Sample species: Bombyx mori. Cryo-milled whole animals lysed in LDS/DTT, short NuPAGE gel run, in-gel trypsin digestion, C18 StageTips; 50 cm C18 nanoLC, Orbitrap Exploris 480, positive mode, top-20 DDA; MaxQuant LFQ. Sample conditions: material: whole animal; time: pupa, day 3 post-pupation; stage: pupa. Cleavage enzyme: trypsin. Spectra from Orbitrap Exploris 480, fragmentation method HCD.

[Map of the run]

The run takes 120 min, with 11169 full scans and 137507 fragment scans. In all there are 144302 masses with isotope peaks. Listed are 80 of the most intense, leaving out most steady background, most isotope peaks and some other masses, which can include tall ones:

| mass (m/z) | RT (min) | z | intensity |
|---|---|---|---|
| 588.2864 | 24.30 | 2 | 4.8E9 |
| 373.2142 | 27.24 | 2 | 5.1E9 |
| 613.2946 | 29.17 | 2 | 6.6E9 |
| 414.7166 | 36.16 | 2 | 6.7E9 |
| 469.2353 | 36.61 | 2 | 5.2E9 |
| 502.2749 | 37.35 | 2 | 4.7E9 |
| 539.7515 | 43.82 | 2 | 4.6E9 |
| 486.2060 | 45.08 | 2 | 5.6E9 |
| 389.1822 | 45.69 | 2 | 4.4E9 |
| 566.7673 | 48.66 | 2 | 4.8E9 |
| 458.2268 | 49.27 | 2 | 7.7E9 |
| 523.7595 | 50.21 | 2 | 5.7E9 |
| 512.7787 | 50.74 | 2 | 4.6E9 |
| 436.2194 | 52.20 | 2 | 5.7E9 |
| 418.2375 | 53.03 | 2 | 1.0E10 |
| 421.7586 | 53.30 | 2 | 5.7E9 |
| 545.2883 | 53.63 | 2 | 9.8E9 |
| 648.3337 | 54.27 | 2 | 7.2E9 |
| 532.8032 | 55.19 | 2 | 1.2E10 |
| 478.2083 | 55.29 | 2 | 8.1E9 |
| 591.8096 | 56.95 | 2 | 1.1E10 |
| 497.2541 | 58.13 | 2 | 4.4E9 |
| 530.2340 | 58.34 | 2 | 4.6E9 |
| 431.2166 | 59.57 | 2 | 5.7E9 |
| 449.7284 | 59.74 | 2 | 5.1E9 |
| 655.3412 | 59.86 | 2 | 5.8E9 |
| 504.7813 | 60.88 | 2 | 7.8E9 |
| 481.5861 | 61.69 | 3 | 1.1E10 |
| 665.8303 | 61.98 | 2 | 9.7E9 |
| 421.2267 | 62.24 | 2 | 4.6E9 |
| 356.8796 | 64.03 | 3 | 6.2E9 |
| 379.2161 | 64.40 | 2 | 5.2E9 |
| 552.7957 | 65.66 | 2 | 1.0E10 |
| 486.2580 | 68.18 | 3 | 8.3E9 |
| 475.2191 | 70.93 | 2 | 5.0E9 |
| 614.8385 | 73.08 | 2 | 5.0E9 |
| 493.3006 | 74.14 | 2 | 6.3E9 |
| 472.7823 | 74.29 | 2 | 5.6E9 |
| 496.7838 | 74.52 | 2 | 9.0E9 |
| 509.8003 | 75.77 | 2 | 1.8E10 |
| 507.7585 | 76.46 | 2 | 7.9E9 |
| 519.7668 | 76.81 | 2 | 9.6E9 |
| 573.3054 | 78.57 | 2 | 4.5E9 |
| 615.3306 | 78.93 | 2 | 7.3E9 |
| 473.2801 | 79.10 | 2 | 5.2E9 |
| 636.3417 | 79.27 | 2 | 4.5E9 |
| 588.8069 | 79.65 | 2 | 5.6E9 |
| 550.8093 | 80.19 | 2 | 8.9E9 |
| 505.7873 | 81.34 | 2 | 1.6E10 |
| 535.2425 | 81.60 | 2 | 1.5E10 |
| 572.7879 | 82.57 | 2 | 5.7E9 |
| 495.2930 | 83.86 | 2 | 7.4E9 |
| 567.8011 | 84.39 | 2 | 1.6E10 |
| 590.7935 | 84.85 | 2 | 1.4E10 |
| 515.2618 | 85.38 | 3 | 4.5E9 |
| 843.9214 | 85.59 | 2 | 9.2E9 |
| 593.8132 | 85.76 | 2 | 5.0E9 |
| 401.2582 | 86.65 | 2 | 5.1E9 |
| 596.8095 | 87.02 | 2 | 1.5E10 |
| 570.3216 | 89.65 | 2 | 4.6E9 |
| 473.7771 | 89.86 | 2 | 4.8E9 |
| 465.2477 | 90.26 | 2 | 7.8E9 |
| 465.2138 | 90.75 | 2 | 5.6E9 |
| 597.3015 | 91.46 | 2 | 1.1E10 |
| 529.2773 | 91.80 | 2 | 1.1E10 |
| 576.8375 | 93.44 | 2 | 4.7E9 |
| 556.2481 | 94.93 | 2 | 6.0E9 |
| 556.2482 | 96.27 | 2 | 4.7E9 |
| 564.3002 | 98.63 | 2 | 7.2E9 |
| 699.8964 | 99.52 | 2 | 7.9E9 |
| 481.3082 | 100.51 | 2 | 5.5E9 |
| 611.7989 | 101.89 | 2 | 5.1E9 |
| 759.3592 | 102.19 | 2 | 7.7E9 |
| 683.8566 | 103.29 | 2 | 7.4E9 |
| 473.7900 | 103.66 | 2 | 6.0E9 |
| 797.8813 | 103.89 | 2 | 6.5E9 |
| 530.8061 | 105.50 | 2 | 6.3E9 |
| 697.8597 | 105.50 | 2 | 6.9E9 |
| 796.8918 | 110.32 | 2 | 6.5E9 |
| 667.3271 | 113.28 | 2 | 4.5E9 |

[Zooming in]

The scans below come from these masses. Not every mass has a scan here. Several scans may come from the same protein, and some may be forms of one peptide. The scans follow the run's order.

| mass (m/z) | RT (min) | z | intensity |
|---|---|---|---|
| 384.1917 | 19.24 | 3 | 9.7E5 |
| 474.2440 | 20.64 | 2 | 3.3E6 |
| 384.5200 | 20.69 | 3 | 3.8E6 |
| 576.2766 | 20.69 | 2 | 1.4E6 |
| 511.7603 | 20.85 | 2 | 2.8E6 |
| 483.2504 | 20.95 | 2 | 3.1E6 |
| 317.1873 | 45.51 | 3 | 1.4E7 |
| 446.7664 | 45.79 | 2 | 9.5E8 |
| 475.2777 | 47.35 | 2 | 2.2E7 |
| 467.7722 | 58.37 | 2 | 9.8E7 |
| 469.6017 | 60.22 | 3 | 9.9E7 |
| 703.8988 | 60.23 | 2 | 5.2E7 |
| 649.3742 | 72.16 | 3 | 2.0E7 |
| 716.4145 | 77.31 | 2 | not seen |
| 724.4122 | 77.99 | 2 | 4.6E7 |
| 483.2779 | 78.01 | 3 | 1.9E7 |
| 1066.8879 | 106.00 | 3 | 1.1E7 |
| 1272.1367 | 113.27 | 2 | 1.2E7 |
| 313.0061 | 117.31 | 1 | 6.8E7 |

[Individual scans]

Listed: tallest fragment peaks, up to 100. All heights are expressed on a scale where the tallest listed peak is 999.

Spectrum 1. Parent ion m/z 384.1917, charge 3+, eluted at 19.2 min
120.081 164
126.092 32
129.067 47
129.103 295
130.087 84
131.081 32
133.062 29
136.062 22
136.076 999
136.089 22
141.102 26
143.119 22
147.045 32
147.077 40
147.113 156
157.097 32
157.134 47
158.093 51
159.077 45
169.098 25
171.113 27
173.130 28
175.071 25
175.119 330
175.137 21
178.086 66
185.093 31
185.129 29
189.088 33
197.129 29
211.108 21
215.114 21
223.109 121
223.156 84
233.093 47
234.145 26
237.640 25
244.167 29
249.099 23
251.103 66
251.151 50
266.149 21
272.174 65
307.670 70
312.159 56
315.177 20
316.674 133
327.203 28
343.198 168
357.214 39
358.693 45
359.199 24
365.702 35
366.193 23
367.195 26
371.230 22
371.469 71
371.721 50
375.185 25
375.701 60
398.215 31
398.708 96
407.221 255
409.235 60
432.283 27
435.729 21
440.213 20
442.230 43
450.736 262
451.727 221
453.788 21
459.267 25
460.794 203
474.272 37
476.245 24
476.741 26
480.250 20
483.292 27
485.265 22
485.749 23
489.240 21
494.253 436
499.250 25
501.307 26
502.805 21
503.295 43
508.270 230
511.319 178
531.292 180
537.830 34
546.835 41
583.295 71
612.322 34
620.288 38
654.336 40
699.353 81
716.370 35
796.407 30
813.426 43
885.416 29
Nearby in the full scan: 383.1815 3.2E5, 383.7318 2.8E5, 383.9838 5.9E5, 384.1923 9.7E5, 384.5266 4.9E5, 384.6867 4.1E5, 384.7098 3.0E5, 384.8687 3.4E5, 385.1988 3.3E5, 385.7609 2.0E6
Possible identities: {"YSSPSSNRPR": "99%"}
From: Apolipophorins (A0A8R2AHC4)
Assignments: 136.076 -> immonium Y, 147.077 -> int SS-CO, 157.097 -> int SP-CO, 158.093 -> y_1-NH3, 175.071 -> int SS, 175.119 -> y_1, 185.093 -> int SP, 223.109 -> a_2, 233.093 -> b_2-H2O, 251.103 -> b_2, 272.174 -> y_2, 315.177 -> y_5(2+), 358.693 -> y_6(2+), 398.215 -> y_7-H2O(2+), 398.708 -> y_7-NH3(2+), 407.221 -> y_7(2+), 450.736 -> y_8(2+), 494.253 -> y_9(2+), 612.322 -> y_5-NH3, 699.353 -> y_6-NH3, 716.370 -> y_6, 796.407 -> y_7-NH3, 813.426 -> y_7

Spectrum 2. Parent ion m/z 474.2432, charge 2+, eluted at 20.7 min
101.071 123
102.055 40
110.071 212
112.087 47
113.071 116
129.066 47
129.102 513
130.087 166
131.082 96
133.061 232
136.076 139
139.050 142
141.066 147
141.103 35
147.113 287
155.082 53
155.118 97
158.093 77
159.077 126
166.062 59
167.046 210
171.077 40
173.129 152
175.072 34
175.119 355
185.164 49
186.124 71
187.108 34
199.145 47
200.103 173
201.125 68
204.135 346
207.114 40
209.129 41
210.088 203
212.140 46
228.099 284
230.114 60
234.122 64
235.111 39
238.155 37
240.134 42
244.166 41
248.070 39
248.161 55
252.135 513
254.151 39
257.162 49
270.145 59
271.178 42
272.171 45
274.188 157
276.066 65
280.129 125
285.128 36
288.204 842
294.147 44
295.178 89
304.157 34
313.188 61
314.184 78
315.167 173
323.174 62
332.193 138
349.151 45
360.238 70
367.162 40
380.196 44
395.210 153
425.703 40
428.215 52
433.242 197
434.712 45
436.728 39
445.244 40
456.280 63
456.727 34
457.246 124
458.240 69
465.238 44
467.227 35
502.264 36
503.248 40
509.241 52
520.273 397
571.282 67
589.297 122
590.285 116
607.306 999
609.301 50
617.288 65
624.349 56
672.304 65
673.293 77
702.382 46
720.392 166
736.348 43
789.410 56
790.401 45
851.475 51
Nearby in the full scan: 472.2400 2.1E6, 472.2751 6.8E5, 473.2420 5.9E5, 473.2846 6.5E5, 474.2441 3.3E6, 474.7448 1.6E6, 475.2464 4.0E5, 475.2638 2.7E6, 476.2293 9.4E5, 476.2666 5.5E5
Possible identities: {"GTS(-h2o)LSSTQGK": "85%"}
From: Apolipophorins (A0A8R2AHC4)
Assignments: 101.071 -> immonium Q, 129.102 -> y_1-H2O, 130.087 -> y_1-NH3, 131.082 -> a_2, 141.066 -> b_2-H2O, 147.113 -> y_1, 159.077 -> b_2, 171.077 -> int TS(-h2o), 173.129 -> int LS-CO, 175.072 -> int SS, 186.124 -> y_2-H2O, 187.108 -> y_2-NH3, 200.103 -> a_3, 201.125 -> int LS, 204.135 -> y_2, 210.088 -> b_3-H2O, 228.099 -> b_3, 230.114 -> int TQ, 252.135 -> int S(-h2o)LS-H2O, 270.145 -> int S(-h2o)LS, 304.157 -> y_6(2+), 314.184 -> y_3-H2O, 315.167 -> y_3-NH3, 323.174 -> b_4-H2O, 332.193 -> y_3, 395.210 -> y_8(2+), 428.215 -> b_5, 433.242 -> y_4, 436.728 -> y_9-H2O(2+), 465.238 -> p-H2O(2+), 502.264 -> y_5-H2O, 503.248 -> y_5-NH3, 520.273 -> y_5, 589.297 -> y_6-H2O, 590.285 -> y_6-NH3, 607.306 -> y_6, 702.382 -> y_7-H2O, 720.392 -> y_7, 789.410 -> y_8

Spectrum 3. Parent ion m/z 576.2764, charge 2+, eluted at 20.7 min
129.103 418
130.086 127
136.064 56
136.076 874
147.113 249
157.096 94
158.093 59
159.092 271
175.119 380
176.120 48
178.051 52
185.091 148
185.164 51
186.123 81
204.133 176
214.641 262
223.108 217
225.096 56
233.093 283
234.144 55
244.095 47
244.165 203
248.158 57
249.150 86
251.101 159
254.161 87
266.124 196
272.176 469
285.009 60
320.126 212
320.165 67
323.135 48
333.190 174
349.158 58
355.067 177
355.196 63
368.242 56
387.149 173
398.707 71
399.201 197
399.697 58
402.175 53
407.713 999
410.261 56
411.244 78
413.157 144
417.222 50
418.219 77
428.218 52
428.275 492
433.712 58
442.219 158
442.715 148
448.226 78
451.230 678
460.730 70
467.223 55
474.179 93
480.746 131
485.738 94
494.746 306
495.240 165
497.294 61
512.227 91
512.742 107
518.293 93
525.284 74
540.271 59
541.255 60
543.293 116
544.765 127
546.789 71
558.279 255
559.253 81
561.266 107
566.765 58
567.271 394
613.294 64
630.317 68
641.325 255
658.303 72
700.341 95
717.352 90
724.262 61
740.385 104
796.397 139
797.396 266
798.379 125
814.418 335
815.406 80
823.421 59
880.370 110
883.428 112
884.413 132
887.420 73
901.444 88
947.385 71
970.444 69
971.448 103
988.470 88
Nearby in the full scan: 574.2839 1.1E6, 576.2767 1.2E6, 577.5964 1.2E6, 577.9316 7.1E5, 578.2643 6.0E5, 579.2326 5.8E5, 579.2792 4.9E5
Compared with scan 1, the neutral mass is about 0.98 Da heavier. Shared peaks include scan 1's b_2, y_1 and y_2. Moved by the same mass, divided by the ion's charge: that scan's y_6 to 717.352, y_7 to 814.418, y_7(2+) to 407.713, y_8(2+) to 451.230, y_9(2+) to 494.746.
Possible identities: {"YSSPSSN(deam)RPR": "99%"}
From: Apolipophorins (A0A8R2AHC4)
Assignments: 136.076 -> immonium Y, 157.096 -> int SP-CO, 158.093 -> y_1-NH3, 175.119 -> y_1, 185.091 -> int SP, 223.108 -> a_2, 233.093 -> b_2-H2O, 251.101 -> b_2, 254.161 -> y_2-H2O, 272.176 -> y_2, 320.126 -> b_3-H2O, 387.149 -> int PSSN(deam), 398.707 -> y_7-H2O(2+), 399.201 -> y_7-NH3(2+), 407.713 -> y_7(2+), 410.261 -> y_3-H2O, 411.244 -> y_3-NH3, 428.275 -> y_3, 442.219 -> y_8-H2O(2+), 442.715 -> y_8-NH3(2+), 451.230 -> y_8(2+), 485.738 -> y_9-H2O(2+), 494.746 -> y_9(2+), 543.293 -> y_4, 567.271 -> p-H2O(2+), 613.294 -> y_5-NH3, 700.341 -> y_6-NH3, 717.352 -> y_6, 796.397 -> y_7-H2O, 797.396 -> y_7-NH3, 814.418 -> y_7, 880.370 -> b_8, 883.428 -> y_8-H2O, 884.413 -> y_8-NH3, 901.444 -> y_8, 971.448 -> y_9-NH3, 988.470 -> y_9

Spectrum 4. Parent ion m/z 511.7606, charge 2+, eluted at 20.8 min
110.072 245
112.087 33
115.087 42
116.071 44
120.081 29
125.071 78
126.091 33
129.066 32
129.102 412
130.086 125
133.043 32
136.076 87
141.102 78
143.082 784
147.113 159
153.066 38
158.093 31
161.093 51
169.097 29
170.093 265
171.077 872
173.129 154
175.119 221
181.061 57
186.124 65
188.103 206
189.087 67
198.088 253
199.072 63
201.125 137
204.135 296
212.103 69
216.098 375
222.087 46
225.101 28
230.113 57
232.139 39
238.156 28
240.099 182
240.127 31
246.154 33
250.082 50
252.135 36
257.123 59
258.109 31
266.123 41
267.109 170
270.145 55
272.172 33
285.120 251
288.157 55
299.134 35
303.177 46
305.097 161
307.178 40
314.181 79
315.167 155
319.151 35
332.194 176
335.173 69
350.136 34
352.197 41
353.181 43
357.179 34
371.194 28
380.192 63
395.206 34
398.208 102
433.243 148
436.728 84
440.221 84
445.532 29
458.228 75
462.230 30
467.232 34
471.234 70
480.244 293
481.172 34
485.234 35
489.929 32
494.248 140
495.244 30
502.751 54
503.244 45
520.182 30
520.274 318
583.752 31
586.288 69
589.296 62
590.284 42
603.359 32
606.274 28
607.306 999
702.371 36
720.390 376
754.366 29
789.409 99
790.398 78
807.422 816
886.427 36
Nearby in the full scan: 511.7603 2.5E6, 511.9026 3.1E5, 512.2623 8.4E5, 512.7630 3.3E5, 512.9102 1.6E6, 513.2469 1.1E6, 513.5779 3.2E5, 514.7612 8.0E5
Against scan 2, this peptide measures about 75.03 Da heavier. Recurring here: that scan's y_1, y_2, y_3, y_4, y_5, y_6 and y_7. Moved by the same mass: that scan's b_5 to 503.244.
Possible identities: {"(cam)-GTSLSSTQGK": "70%"}
From: Apolipophorins (A0A8R2AHC4), if the peptide is right
Assignments: 129.102 -> y_1-H2O, 130.086 -> y_1-NH3, 147.113 -> y_1, 161.093 -> int TS-CO, 171.077 -> int TS-H2O, 173.129 -> int SL-CO, 186.124 -> y_2-H2O, 188.103 -> a_2, 189.087 -> int TS, 198.088 -> b_2-H2O, 201.125 -> int SL, 204.135 -> y_2, 212.103 -> int TQ-H2O, 216.098 -> b_2, 230.113 -> int TQ, 270.145 -> int SLS-H2O, 285.120 -> b_3-H2O, 288.157 -> int SLS, 314.181 -> y_3-H2O, 315.167 -> y_3-NH3, 332.194 -> y_3, 395.206 -> y_8-H2O(2+), 398.208 -> b_4-H2O, 433.243 -> y_4, 485.234 -> b_5-H2O, 502.751 -> p-H2O(2+), 503.244 -> b_5, 520.274 -> y_5, 589.296 -> y_6-H2O, 590.284 -> b_6, 607.306 -> y_6, 720.390 -> y_7, 789.409 -> y_8-H2O, 790.398 -> y_8-NH3, 807.422 -> y_8

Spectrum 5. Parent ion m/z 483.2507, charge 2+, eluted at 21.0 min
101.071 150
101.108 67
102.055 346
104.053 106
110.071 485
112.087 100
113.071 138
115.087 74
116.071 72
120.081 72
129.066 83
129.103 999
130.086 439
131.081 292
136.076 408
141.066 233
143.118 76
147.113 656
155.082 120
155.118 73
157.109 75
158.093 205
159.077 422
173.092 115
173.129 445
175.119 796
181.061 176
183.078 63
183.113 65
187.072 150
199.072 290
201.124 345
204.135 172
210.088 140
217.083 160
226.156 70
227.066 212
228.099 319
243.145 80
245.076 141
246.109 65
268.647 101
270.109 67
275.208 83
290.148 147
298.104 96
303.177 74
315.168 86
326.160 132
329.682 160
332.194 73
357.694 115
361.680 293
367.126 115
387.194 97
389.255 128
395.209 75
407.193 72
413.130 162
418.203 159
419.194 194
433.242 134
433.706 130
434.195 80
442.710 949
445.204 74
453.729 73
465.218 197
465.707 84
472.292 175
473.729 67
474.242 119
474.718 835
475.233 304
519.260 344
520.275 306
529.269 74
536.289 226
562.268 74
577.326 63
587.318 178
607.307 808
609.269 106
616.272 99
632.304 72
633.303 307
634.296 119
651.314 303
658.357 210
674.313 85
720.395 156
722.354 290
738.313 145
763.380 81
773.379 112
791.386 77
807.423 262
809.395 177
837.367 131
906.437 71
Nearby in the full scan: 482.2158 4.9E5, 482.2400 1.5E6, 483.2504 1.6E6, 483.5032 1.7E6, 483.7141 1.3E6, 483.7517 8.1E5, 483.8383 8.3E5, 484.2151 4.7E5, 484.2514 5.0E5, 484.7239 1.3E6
Compared with scan 2, the neutral mass is about 18.01 Da heavier. Recurring here: scan 2's b_2, y_1, y_2, y_3, y_4, y_5, y_6 and y_7. Moved by the same mass: scan 2's b_3 to 246.109, y_8 to 807.423.
Possible identities: {"GTSLSSTQGK": "99%"}
From: Apolipophorins (A0A8R2AHC4)
Assignments: 101.071 -> immonium Q, 101.108 -> immonium K, 129.103 -> y_1-H2O, 130.086 -> y_1-NH3, 131.081 -> a_2, 141.066 -> b_2-H2O, 147.113 -> y_1, 159.077 -> b_2, 204.135 -> y_2, 228.099 -> b_3-H2O, 246.109 -> b_3, 315.168 -> y_3-NH3, 332.194 -> y_3, 395.209 -> y_8-H2O(2+), 433.242 -> y_4, 474.242 -> p-H2O(2+), 520.275 -> y_5, 607.307 -> y_6, 720.395 -> y_7, 807.423 -> y_8

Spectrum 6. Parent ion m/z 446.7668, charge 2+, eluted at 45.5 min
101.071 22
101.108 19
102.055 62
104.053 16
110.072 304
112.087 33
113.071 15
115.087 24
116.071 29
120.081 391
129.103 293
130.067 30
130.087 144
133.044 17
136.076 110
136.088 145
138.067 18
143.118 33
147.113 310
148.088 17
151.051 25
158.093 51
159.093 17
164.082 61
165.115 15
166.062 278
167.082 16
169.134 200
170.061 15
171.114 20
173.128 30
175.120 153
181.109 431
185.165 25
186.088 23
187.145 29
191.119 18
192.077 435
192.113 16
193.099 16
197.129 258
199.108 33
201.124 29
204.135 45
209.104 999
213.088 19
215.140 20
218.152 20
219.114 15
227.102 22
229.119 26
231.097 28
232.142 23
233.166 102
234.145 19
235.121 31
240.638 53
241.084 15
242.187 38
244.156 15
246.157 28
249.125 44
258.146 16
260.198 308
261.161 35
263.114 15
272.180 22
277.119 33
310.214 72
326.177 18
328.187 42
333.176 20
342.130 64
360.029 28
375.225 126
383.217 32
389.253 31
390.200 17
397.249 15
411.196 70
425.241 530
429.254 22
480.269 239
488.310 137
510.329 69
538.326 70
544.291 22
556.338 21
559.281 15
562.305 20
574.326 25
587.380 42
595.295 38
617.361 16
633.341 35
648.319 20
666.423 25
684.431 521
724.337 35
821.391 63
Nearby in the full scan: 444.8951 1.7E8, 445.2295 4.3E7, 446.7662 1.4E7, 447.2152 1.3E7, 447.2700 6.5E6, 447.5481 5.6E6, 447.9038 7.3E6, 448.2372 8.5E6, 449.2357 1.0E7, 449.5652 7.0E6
Possible identities: {"AHPVLDLK": "99%"}
From: Apolipophorins (A0A8R2AHC4)
Assignments: 101.108 -> immonium K, 110.072 -> immonium H, 129.103 -> y_1-H2O, 130.087 -> y_1-NH3, 147.113 -> y_1, 181.109 -> a_2, 209.104 -> b_2, 242.187 -> y_2-H2O, 260.198 -> y_2, 310.214 -> int PVL, 328.187 -> int VLD, 375.225 -> y_3, 425.241 -> int PVLD, 488.310 -> y_4, 538.326 -> int PVLDL, 587.380 -> y_5, 633.341 -> b_6, 666.423 -> y_6-H2O, 684.431 -> y_6

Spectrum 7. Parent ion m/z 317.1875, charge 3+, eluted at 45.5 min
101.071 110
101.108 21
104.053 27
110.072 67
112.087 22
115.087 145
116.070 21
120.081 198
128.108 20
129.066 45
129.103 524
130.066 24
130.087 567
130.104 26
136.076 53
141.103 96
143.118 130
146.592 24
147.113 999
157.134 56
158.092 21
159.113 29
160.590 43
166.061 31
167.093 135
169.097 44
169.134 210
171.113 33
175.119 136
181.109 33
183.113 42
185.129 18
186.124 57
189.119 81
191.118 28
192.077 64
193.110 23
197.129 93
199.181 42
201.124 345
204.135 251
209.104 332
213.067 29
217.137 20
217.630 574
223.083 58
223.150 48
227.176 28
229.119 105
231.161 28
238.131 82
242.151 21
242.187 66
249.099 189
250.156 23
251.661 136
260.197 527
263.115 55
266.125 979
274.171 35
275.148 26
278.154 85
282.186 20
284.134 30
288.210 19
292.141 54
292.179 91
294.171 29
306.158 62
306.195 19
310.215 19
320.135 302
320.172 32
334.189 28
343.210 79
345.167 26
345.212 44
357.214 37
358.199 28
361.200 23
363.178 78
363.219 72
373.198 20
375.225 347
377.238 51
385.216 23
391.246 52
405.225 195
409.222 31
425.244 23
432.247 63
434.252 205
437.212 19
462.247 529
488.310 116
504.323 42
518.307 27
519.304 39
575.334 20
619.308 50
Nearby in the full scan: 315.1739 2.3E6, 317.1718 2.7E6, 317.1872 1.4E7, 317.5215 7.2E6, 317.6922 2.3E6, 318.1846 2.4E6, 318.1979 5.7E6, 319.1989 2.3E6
Relative to scan 6, the neutral mass is about 57.02 Da heavier. Shared peaks include scan 6's y_1, y_2, y_3 and y_4. Shifted by that mass: that scan's b_2 to 266.125.
Possible identities: {"AH(cam)PVLDLK": "50%", "(cam)-AHPVLDLK": "35%"}
Too few site-determining ions to place the modification firmly.
From: Apolipophorins (A0A8R2AHC4)
Assignments for the first candidate: 101.108 -> immonium K, 110.072 -> immonium H, 129.103 -> y_1-H2O, 130.087 -> y_1-NH3, 130.104 -> y_1-H2O iso1, 147.113 -> y_1, 238.131 -> a_2, 242.187 -> y_2-H2O, 260.197 -> y_2, 266.125 -> b_2, 310.215 -> int PVL, 345.167 -> b_3-H2O, 357.214 -> y_3-H2O, 358.199 -> y_3-NH3, 363.178 -> b_3, 375.225 -> y_3, 425.244 -> int PVLD, 434.252 -> a_4, 462.247 -> b_4, 488.310 -> y_4, 575.334 -> b_5

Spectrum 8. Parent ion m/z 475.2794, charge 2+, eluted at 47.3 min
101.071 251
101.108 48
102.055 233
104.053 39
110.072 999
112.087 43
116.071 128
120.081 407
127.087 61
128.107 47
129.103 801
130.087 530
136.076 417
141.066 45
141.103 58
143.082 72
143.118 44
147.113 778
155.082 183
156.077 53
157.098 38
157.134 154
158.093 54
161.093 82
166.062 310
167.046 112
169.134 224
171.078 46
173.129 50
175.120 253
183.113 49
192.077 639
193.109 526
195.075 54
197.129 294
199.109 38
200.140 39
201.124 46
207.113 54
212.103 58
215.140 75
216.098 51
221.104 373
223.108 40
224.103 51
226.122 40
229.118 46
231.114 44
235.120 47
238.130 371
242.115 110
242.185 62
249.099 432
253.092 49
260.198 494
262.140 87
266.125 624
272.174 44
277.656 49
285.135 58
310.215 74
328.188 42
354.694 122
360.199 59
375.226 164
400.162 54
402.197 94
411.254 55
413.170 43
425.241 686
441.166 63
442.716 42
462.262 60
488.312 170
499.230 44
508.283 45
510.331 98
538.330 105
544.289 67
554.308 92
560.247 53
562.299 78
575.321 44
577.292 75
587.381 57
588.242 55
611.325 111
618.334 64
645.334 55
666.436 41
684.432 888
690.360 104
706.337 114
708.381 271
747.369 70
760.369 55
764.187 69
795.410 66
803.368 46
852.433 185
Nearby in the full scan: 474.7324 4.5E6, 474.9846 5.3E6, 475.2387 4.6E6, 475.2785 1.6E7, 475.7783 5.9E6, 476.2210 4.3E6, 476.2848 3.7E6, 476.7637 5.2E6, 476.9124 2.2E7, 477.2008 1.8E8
Against scan 6, this peptide measures about 57.03 Da heavier. Shared peaks include scan 6's y_1, y_2, y_3, y_4, y_5 and y_6. Shifted by that mass: scan 6's b_2 to 266.125, b_6 to 690.360.
Possible identities: {"(cam)-AHPVLDLK": "75%", "AH(cam)PVLDLK": "10%"}
Too few site-determining ions to place the modification firmly.
From: Apolipophorins (A0A8R2AHC4)
Assignments for the first candidate: 101.071 -> a_1, 101.108 -> immonium K, 110.072 -> immonium H, 129.103 -> y_1-H2O, 130.087 -> y_1-NH3, 147.113 -> y_1, 238.130 -> a_2, 242.185 -> y_2-H2O, 260.198 -> y_2, 266.125 -> b_2, 310.215 -> int PVL, 328.188 -> int VLD, 375.226 -> y_3, 411.254 -> y_7(2+), 425.241 -> int PVLD, 488.312 -> y_4, 587.381 -> y_5, 684.432 -> y_6, 690.360 -> b_6

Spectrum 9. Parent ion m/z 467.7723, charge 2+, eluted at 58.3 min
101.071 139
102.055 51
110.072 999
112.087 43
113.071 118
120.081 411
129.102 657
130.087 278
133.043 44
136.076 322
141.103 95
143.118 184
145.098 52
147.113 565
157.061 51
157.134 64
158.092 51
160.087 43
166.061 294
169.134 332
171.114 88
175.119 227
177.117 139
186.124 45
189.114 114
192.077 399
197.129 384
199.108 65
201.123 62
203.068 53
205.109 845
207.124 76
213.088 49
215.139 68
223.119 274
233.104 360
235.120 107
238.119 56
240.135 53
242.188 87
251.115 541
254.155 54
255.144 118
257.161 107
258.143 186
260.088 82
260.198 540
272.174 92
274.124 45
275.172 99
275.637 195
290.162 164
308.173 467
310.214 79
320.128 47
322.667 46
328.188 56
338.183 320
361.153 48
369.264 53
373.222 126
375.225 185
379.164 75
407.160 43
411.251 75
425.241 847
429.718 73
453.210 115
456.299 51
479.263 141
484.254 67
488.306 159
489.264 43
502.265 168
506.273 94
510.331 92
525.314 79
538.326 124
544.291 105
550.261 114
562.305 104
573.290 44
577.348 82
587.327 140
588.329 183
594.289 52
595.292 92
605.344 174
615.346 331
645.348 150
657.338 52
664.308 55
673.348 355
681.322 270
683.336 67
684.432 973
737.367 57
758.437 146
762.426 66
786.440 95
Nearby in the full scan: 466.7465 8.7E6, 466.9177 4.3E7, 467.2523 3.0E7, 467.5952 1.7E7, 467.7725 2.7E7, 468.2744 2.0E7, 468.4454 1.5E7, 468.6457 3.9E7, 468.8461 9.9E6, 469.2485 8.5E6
Relative to scan 6, this peptide measures about 42.01 Da heavier. The peaks in common include that scan's y_1, y_2, y_3, y_4 and y_6. Shifted by that mass: scan 6's b_2 to 251.115.
Possible identities: {"(ac)-AHPVLDLK": "90%"}
From: Apolipophorins (A0A8R2AHC4)
Assignments: 110.072 -> immonium H, 129.102 -> y_1-H2O, 130.087 -> y_1-NH3, 147.113 -> y_1, 223.119 -> a_2, 233.104 -> b_2-H2O, 242.188 -> y_2-H2O, 251.115 -> b_2, 260.198 -> y_2, 310.214 -> int PVL, 328.188 -> int VLD, 375.225 -> y_3, 411.251 -> y_7(2+), 425.241 -> int PVLD, 488.306 -> y_4, 538.326 -> int PVLDL, 657.338 -> b_6-H2O, 684.432 -> y_6

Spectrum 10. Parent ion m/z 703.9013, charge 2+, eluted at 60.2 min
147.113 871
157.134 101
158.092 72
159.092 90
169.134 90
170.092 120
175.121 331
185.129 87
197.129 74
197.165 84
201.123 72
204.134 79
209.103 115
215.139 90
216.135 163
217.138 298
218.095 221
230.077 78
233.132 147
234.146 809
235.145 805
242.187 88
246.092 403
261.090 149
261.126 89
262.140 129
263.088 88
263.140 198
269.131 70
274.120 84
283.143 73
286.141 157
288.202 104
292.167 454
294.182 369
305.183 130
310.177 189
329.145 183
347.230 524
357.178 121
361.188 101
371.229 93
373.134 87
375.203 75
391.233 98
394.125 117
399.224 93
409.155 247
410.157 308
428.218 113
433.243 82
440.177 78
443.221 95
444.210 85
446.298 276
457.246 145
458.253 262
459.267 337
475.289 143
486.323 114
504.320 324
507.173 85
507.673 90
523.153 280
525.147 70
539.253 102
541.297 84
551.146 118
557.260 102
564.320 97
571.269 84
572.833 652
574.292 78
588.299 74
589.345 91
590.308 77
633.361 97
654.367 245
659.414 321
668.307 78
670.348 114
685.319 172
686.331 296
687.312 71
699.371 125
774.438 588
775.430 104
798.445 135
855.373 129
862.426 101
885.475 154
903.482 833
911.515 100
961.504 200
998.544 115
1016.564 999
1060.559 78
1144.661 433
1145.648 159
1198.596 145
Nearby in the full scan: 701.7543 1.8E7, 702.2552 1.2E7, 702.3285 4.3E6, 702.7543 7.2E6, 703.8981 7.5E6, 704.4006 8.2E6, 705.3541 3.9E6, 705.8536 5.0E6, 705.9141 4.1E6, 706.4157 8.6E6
Possible identities: {"VYKLEN(deam)NVVLSK": "90%", "VYKLENN(deam)VVLSK": "5%"}
Too few site-determining ions to place the modification firmly.
From: Apolipophorins (A0A8R2AHC4)
Assignments for the first candidate: 147.113 -> y_1, 201.123 -> int LS, 216.135 -> y_2-H2O, 230.077 -> int N(deam)N, 234.146 -> y_2, 235.145 -> a_2, 242.187 -> int KL, 263.140 -> b_2, 292.167 -> int YK, 329.145 -> int N(deam)NV, 347.230 -> y_3, 371.229 -> int KLE, 391.233 -> b_3, 428.218 -> int N(deam)NVV, 446.298 -> y_4, 504.320 -> b_4, 564.320 -> y_10-NH3(2+), 572.833 -> y_10(2+), 633.361 -> b_5, 654.367 -> y_11(2+), 659.414 -> y_6, 774.438 -> y_7, 862.426 -> b_7, 885.475 -> y_8-H2O, 903.482 -> y_8, 961.504 -> b_8, 998.544 -> y_9-H2O, 1016.564 -> y_9, 1144.661 -> y_10

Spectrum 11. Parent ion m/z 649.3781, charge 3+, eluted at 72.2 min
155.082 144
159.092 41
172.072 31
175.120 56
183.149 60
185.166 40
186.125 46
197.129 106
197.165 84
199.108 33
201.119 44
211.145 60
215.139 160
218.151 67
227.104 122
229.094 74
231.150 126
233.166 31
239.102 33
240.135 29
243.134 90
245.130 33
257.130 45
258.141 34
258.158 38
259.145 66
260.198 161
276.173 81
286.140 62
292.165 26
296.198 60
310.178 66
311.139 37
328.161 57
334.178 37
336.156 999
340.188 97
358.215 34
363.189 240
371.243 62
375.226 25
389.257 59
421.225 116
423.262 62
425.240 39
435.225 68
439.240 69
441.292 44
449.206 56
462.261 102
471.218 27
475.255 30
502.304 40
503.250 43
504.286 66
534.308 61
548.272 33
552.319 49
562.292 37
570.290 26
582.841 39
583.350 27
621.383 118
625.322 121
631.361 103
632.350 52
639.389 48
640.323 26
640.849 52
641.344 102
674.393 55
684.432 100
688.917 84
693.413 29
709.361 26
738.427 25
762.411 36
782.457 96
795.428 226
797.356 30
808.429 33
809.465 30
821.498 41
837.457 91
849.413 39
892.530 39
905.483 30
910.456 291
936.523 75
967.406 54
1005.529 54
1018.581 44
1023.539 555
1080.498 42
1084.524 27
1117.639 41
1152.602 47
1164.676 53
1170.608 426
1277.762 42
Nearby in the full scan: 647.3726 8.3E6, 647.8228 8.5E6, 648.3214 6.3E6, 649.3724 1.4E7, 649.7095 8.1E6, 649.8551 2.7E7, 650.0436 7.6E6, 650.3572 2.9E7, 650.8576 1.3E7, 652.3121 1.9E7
Possible identities: {"LENNVVLSK(cam)AHPVLDLK": "40%"}
From: Apolipophorins (A0A8R2AHC4), if the peptide is right
Assignments: 215.139 -> a_2, 243.134 -> b_2, 260.198 -> y_2, 375.226 -> y_3, 471.218 -> b_4, 570.290 -> b_5, 582.841 -> y_10(2+), 639.389 -> y_11(2+), 684.432 -> y_6, 688.917 -> y_12(2+), 821.498 -> y_7, 892.530 -> y_8, 1164.676 -> y_10, 1277.762 -> y_11

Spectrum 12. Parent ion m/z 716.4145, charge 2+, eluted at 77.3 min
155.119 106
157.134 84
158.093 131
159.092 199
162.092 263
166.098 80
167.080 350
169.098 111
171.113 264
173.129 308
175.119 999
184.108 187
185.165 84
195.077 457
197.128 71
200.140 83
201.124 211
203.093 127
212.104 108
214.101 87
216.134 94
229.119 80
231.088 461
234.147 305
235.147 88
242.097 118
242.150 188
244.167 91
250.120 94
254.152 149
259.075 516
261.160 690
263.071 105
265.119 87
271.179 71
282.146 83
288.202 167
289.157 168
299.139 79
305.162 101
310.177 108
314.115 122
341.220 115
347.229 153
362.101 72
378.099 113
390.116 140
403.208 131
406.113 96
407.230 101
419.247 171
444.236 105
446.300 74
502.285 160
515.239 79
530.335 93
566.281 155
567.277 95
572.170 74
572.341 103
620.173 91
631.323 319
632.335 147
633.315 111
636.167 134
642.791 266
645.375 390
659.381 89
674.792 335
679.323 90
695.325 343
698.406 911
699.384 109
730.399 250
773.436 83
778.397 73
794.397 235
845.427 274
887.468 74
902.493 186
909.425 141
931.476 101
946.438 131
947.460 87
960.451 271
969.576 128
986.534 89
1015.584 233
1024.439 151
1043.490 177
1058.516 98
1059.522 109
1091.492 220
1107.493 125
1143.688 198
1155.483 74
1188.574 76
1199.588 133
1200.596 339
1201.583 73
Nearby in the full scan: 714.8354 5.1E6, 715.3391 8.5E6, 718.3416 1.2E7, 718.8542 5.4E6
Relative to scan 10, this peptide measures about 25.03 Da heavier. The peaks in common include scan 10's y_2, y_3 and y_4. Shifted by that mass: scan 10's b_7 to 887.468, b_8 to 986.534.
Possible identities: {"(+26)-VYKLENNVVLSK": "60%"}
From: Apolipophorins (A0A8R2AHC4), if the peptide is right
Assignments: 216.134 -> y_2-H2O, 234.147 -> y_2, 261.160 -> a_2, 289.157 -> b_2, 347.229 -> y_3, 444.236 -> b_7(2+), 446.300 -> y_4, 530.335 -> b_4, 572.341 -> y_10(2+), 659.381 -> b_5, 887.468 -> b_7, 902.493 -> y_8, 986.534 -> b_8, 1015.584 -> y_9, 1143.688 -> y_10

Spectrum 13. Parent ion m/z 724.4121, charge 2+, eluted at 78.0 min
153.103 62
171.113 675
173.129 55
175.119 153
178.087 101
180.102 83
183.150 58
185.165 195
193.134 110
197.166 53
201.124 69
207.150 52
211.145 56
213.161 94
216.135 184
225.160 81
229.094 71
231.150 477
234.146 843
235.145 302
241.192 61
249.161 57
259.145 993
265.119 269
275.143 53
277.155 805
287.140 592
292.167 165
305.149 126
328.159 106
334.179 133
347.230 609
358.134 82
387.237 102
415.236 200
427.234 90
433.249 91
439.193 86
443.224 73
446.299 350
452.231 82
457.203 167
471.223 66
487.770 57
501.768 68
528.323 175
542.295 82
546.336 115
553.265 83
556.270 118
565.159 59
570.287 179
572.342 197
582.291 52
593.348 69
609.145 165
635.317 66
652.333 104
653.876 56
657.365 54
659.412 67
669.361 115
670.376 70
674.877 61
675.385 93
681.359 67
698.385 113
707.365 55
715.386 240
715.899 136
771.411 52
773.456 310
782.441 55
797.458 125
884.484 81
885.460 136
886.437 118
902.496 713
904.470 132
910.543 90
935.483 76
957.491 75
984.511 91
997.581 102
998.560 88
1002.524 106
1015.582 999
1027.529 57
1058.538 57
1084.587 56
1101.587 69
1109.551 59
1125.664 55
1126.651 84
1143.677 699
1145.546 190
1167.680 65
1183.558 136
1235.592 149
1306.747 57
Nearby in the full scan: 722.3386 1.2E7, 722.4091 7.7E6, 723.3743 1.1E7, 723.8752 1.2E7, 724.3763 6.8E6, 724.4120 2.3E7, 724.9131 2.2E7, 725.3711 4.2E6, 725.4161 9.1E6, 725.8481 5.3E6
Possible identities: {"(ac)-VYKLENNVVLSK": "40%"}
From: Apolipophorins (A0A8R2AHC4), if the peptide is right
Assignments: 173.129 -> int LS-CO, 185.165 -> int VL-CO, 201.124 -> int LS, 213.161 -> int VL, 216.135 -> y_2-H2O, 229.094 -> int NN, 234.146 -> y_2, 277.155 -> a_2, 287.140 -> b_2-H2O, 292.167 -> int YK, 305.149 -> b_2, 347.230 -> y_3, 358.134 -> int ENN, 415.236 -> b_3-H2O, 427.234 -> int NNVV, 433.249 -> b_3, 443.224 -> b_7-H2O(2+), 446.299 -> y_4, 452.231 -> b_7(2+), 457.203 -> int ENNV, 471.223 -> int LENN, 501.768 -> b_8(2+), 528.323 -> b_4-H2O, 542.295 -> b_9-H2O(2+), 546.336 -> b_4, 572.342 -> y_10(2+), 653.876 -> y_11(2+), 657.365 -> b_5-H2O, 659.412 -> y_6, 715.899 -> p-NH3(2+), 771.411 -> b_6-H2O, 773.456 -> y_7, 884.484 -> y_8-H2O, 885.460 -> b_7-H2O, 886.437 -> b_7-NH3, 902.496 -> y_8, 984.511 -> b_8-H2O, 997.581 -> y_9-H2O, 998.560 -> y_9-NH3, 1002.524 -> b_8, 1015.582 -> y_9, 1101.587 -> b_9, 1125.664 -> y_10-H2O, 1126.651 -> y_10-NH3, 1143.677 -> y_10, 1306.747 -> y_11

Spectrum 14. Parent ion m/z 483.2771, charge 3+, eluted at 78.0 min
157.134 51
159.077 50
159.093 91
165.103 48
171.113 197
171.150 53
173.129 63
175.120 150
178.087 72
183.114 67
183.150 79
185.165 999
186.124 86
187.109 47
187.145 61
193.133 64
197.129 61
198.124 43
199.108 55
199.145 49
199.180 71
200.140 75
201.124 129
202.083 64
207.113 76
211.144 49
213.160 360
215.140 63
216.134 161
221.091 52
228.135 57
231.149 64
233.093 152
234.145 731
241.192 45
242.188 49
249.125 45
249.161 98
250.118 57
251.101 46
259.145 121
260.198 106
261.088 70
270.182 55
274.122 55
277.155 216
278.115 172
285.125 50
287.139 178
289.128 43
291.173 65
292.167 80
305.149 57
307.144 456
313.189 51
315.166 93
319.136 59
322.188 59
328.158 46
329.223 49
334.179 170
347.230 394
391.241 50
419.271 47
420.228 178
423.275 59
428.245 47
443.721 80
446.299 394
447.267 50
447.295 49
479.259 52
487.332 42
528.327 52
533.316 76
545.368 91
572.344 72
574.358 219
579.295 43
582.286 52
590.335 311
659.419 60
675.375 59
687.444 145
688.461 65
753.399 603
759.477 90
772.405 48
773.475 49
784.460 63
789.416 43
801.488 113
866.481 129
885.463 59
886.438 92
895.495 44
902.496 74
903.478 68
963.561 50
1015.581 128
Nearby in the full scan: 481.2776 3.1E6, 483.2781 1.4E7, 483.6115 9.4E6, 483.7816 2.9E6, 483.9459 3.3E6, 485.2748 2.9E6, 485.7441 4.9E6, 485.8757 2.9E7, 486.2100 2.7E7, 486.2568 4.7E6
Compared with scan 10, the neutral mass is about 41.02 Da heavier. Shared peaks include scan 10's y_2, y_3 and y_4.
Possible identities: {"(ac)-VYKLENNVVLSK": "75%"}
From: Apolipophorins (A0A8R2AHC4), if the peptide is right
Assignments: 215.140 -> y_4-NH3(2+), 216.134 -> y_2-H2O, 234.145 -> y_2, 277.155 -> a_2, 287.139 -> b_2-H2O, 305.149 -> b_2, 313.189 -> int NVV, 329.223 -> y_3-H2O, 347.230 -> y_3, 443.721 -> b_7-NH3(2+), 446.299 -> y_4, 545.368 -> y_5, 572.344 -> y_10(2+), 675.375 -> b_5, 789.416 -> b_6, 886.438 -> b_7-NH3, 902.496 -> y_8, 1015.581 -> y_9

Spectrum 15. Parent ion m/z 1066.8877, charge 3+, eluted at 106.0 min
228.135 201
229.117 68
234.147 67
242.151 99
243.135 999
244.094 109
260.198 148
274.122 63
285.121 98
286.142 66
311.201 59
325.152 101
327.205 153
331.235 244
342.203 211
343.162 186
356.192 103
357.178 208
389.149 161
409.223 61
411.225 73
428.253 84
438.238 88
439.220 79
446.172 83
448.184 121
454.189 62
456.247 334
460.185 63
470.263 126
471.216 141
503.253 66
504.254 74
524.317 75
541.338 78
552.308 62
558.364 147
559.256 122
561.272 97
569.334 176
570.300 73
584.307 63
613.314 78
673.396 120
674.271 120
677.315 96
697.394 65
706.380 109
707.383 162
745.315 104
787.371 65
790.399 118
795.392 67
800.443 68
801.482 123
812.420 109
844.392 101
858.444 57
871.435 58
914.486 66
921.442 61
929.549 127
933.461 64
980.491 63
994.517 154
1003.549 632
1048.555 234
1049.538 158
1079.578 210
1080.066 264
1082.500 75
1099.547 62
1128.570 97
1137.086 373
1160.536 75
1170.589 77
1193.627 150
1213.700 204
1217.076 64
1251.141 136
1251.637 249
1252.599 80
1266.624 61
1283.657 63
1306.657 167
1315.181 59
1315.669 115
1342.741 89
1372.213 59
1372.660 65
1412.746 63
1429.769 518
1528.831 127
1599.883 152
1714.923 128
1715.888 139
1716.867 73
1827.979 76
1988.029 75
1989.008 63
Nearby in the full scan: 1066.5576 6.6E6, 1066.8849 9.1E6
Possible identities: {"IEVNLQDIN(deam)GIC(cam)LDAVSEGNIQKDNIAIK isolated at M+1": "90%"}
From: Apolipophorins (A0A8R2AHC4)
Assignments: 228.135 -> int NL, 242.151 -> int LQ, 243.135 -> b_2, 244.094 -> int QD, 260.198 -> y_2, 274.122 -> int IC(cam), 286.142 -> int IN(deam)G, 325.152 -> int EVN-H2O, 327.205 -> int VNL, 331.235 -> y_3, 342.203 -> b_3, 343.162 -> int EVN, 356.192 -> int NLQ, 357.178 -> int LQD, 389.149 -> int C(cam)LD, 428.253 -> a_4, 438.238 -> b_4-H2O, 439.220 -> b_4-NH3, 446.172 -> int N(deam)GIC(cam), 456.247 -> b_4, 470.263 -> int LQDI, 541.338 -> y_5-NH3, 552.308 -> b_5-NH3, 558.364 -> y_5, 569.334 -> b_5, 673.396 -> y_6, 697.394 -> b_6, 706.380 -> y_13-H2O(2+), 795.392 -> b_7-NH3, 800.443 -> y_15(2+), 801.482 -> y_7, 812.420 -> b_7, 914.486 -> y_17(2+), 929.549 -> y_8, 994.517 -> y_18(2+), 1079.578 -> y_20(2+), 1128.570 -> y_21-NH3(2+), 1137.086 -> y_21(2+), 1193.627 -> y_22(2+), 1213.700 -> y_11, 1251.141 -> y_23(2+), 1251.637 -> y_23(2+) iso1, 1306.657 -> y_24-NH3(2+), 1315.181 -> y_24(2+), 1342.741 -> y_12, 1412.746 -> y_13-NH3, 1429.769 -> y_13, 1528.831 -> y_14, 1599.883 -> y_15, 1714.923 -> y_16, 1827.979 -> y_17, 1988.029 -> y_18

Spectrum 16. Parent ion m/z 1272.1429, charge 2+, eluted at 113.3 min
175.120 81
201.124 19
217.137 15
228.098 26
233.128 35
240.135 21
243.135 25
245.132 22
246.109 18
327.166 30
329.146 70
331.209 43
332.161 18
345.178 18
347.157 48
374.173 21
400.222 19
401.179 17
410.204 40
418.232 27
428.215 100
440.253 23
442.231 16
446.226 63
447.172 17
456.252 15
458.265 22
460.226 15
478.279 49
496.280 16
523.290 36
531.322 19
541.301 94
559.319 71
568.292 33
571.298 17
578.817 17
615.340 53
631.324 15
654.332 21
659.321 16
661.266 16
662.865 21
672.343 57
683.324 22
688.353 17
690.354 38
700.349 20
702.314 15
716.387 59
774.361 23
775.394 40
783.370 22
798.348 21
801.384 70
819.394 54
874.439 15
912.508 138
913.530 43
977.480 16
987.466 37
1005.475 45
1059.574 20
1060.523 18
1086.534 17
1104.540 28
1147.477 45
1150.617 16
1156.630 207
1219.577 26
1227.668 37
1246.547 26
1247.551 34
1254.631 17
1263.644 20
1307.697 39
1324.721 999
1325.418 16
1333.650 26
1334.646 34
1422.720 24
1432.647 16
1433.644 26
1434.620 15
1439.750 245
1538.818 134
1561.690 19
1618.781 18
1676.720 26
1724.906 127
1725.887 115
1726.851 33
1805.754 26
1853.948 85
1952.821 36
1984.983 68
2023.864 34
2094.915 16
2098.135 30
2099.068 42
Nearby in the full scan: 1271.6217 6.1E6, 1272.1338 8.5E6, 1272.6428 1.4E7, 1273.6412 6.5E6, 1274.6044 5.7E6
Possible identities: {"IEVNLQDIN(deam)GIC(cam)LDAVSEGNIQK": "60%"}
From: Apolipophorins (A0A8R2AHC4), if the peptide is right
Assignments: 243.135 -> b_2, 456.252 -> b_4, 559.319 -> y_5, 688.353 -> y_6, 775.394 -> y_7, 801.384 -> y_15-NH3(2+), 1060.523 -> y_10, 1263.644 -> p-NH3(2+), 1333.650 -> y_12, 1334.646 -> y_12 iso1, 1618.781 -> y_15, 1984.983 -> b_18

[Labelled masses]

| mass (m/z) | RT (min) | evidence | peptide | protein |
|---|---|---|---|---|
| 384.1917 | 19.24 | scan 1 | YSSPSSNRPR | Apolipophorins (A0A8R2AHC4) |
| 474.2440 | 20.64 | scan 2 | GTS(-h2o)LSSTQGK | Apolipophorins (A0A8R2AHC4) |
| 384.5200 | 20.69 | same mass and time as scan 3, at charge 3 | YSSPSSN(deam)RPR | Apolipophorins (A0A8R2AHC4) |
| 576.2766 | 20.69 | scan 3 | YSSPSSN(deam)RPR | Apolipophorins (A0A8R2AHC4) |
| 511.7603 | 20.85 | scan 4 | (cam)-GTSLSSTQGK (uncertain) | Apolipophorins (A0A8R2AHC4), if the peptide is right |
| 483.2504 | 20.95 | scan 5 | GTSLSSTQGK | Apolipophorins (A0A8R2AHC4) |
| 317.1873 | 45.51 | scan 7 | AH(cam)PVLDLK (site uncertain) | Apolipophorins (A0A8R2AHC4) |
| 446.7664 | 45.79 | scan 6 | AHPVLDLK | Apolipophorins (A0A8R2AHC4) |
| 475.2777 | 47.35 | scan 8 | (cam)-AHPVLDLK (site uncertain) | Apolipophorins (A0A8R2AHC4) |
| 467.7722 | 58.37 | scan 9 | (ac)-AHPVLDLK | Apolipophorins (A0A8R2AHC4) |
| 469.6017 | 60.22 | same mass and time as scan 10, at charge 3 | VYKLEN(deam)NVVLSK (site uncertain) | Apolipophorins (A0A8R2AHC4) |
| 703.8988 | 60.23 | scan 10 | VYKLEN(deam)NVVLSK (site uncertain) | Apolipophorins (A0A8R2AHC4) |
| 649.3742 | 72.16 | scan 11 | LENNVVLSK(cam)AHPVLDLK (only a guess) | Apolipophorins (A0A8R2AHC4), if the peptide is right |
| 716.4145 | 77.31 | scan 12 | (+26)-VYKLENNVVLSK (uncertain) | Apolipophorins (A0A8R2AHC4), if the peptide is right |
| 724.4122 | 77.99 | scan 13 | (ac)-VYKLENNVVLSK (only a guess) | Apolipophorins (A0A8R2AHC4), if the peptide is right |
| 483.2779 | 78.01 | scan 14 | (ac)-VYKLENNVVLSK (uncertain) | Apolipophorins (A0A8R2AHC4), if the peptide is right |
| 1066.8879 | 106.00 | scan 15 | IEVNLQDIN(deam)GIC(cam)LDAVSEGNIQKDNIAIK isolated at M+1 | Apolipophorins (A0A8R2AHC4) |
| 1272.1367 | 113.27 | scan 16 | IEVNLQDIN(deam)GIC(cam)LDAVSEGNIQK (uncertain) | Apolipophorins (A0A8R2AHC4), if the peptide is right |
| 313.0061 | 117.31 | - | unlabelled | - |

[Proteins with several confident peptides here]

- Scans 1, 2, 3, 5, 6, 7, 8, 9, 10 and 15: 5 peptides of Apolipophorins (A0A8R2AHC4). These scans cover residues 1865-1894 and 1900-1938 of its 3317 residues. Scans 4, 11, 12, 13, 14 and 16 may belong here too.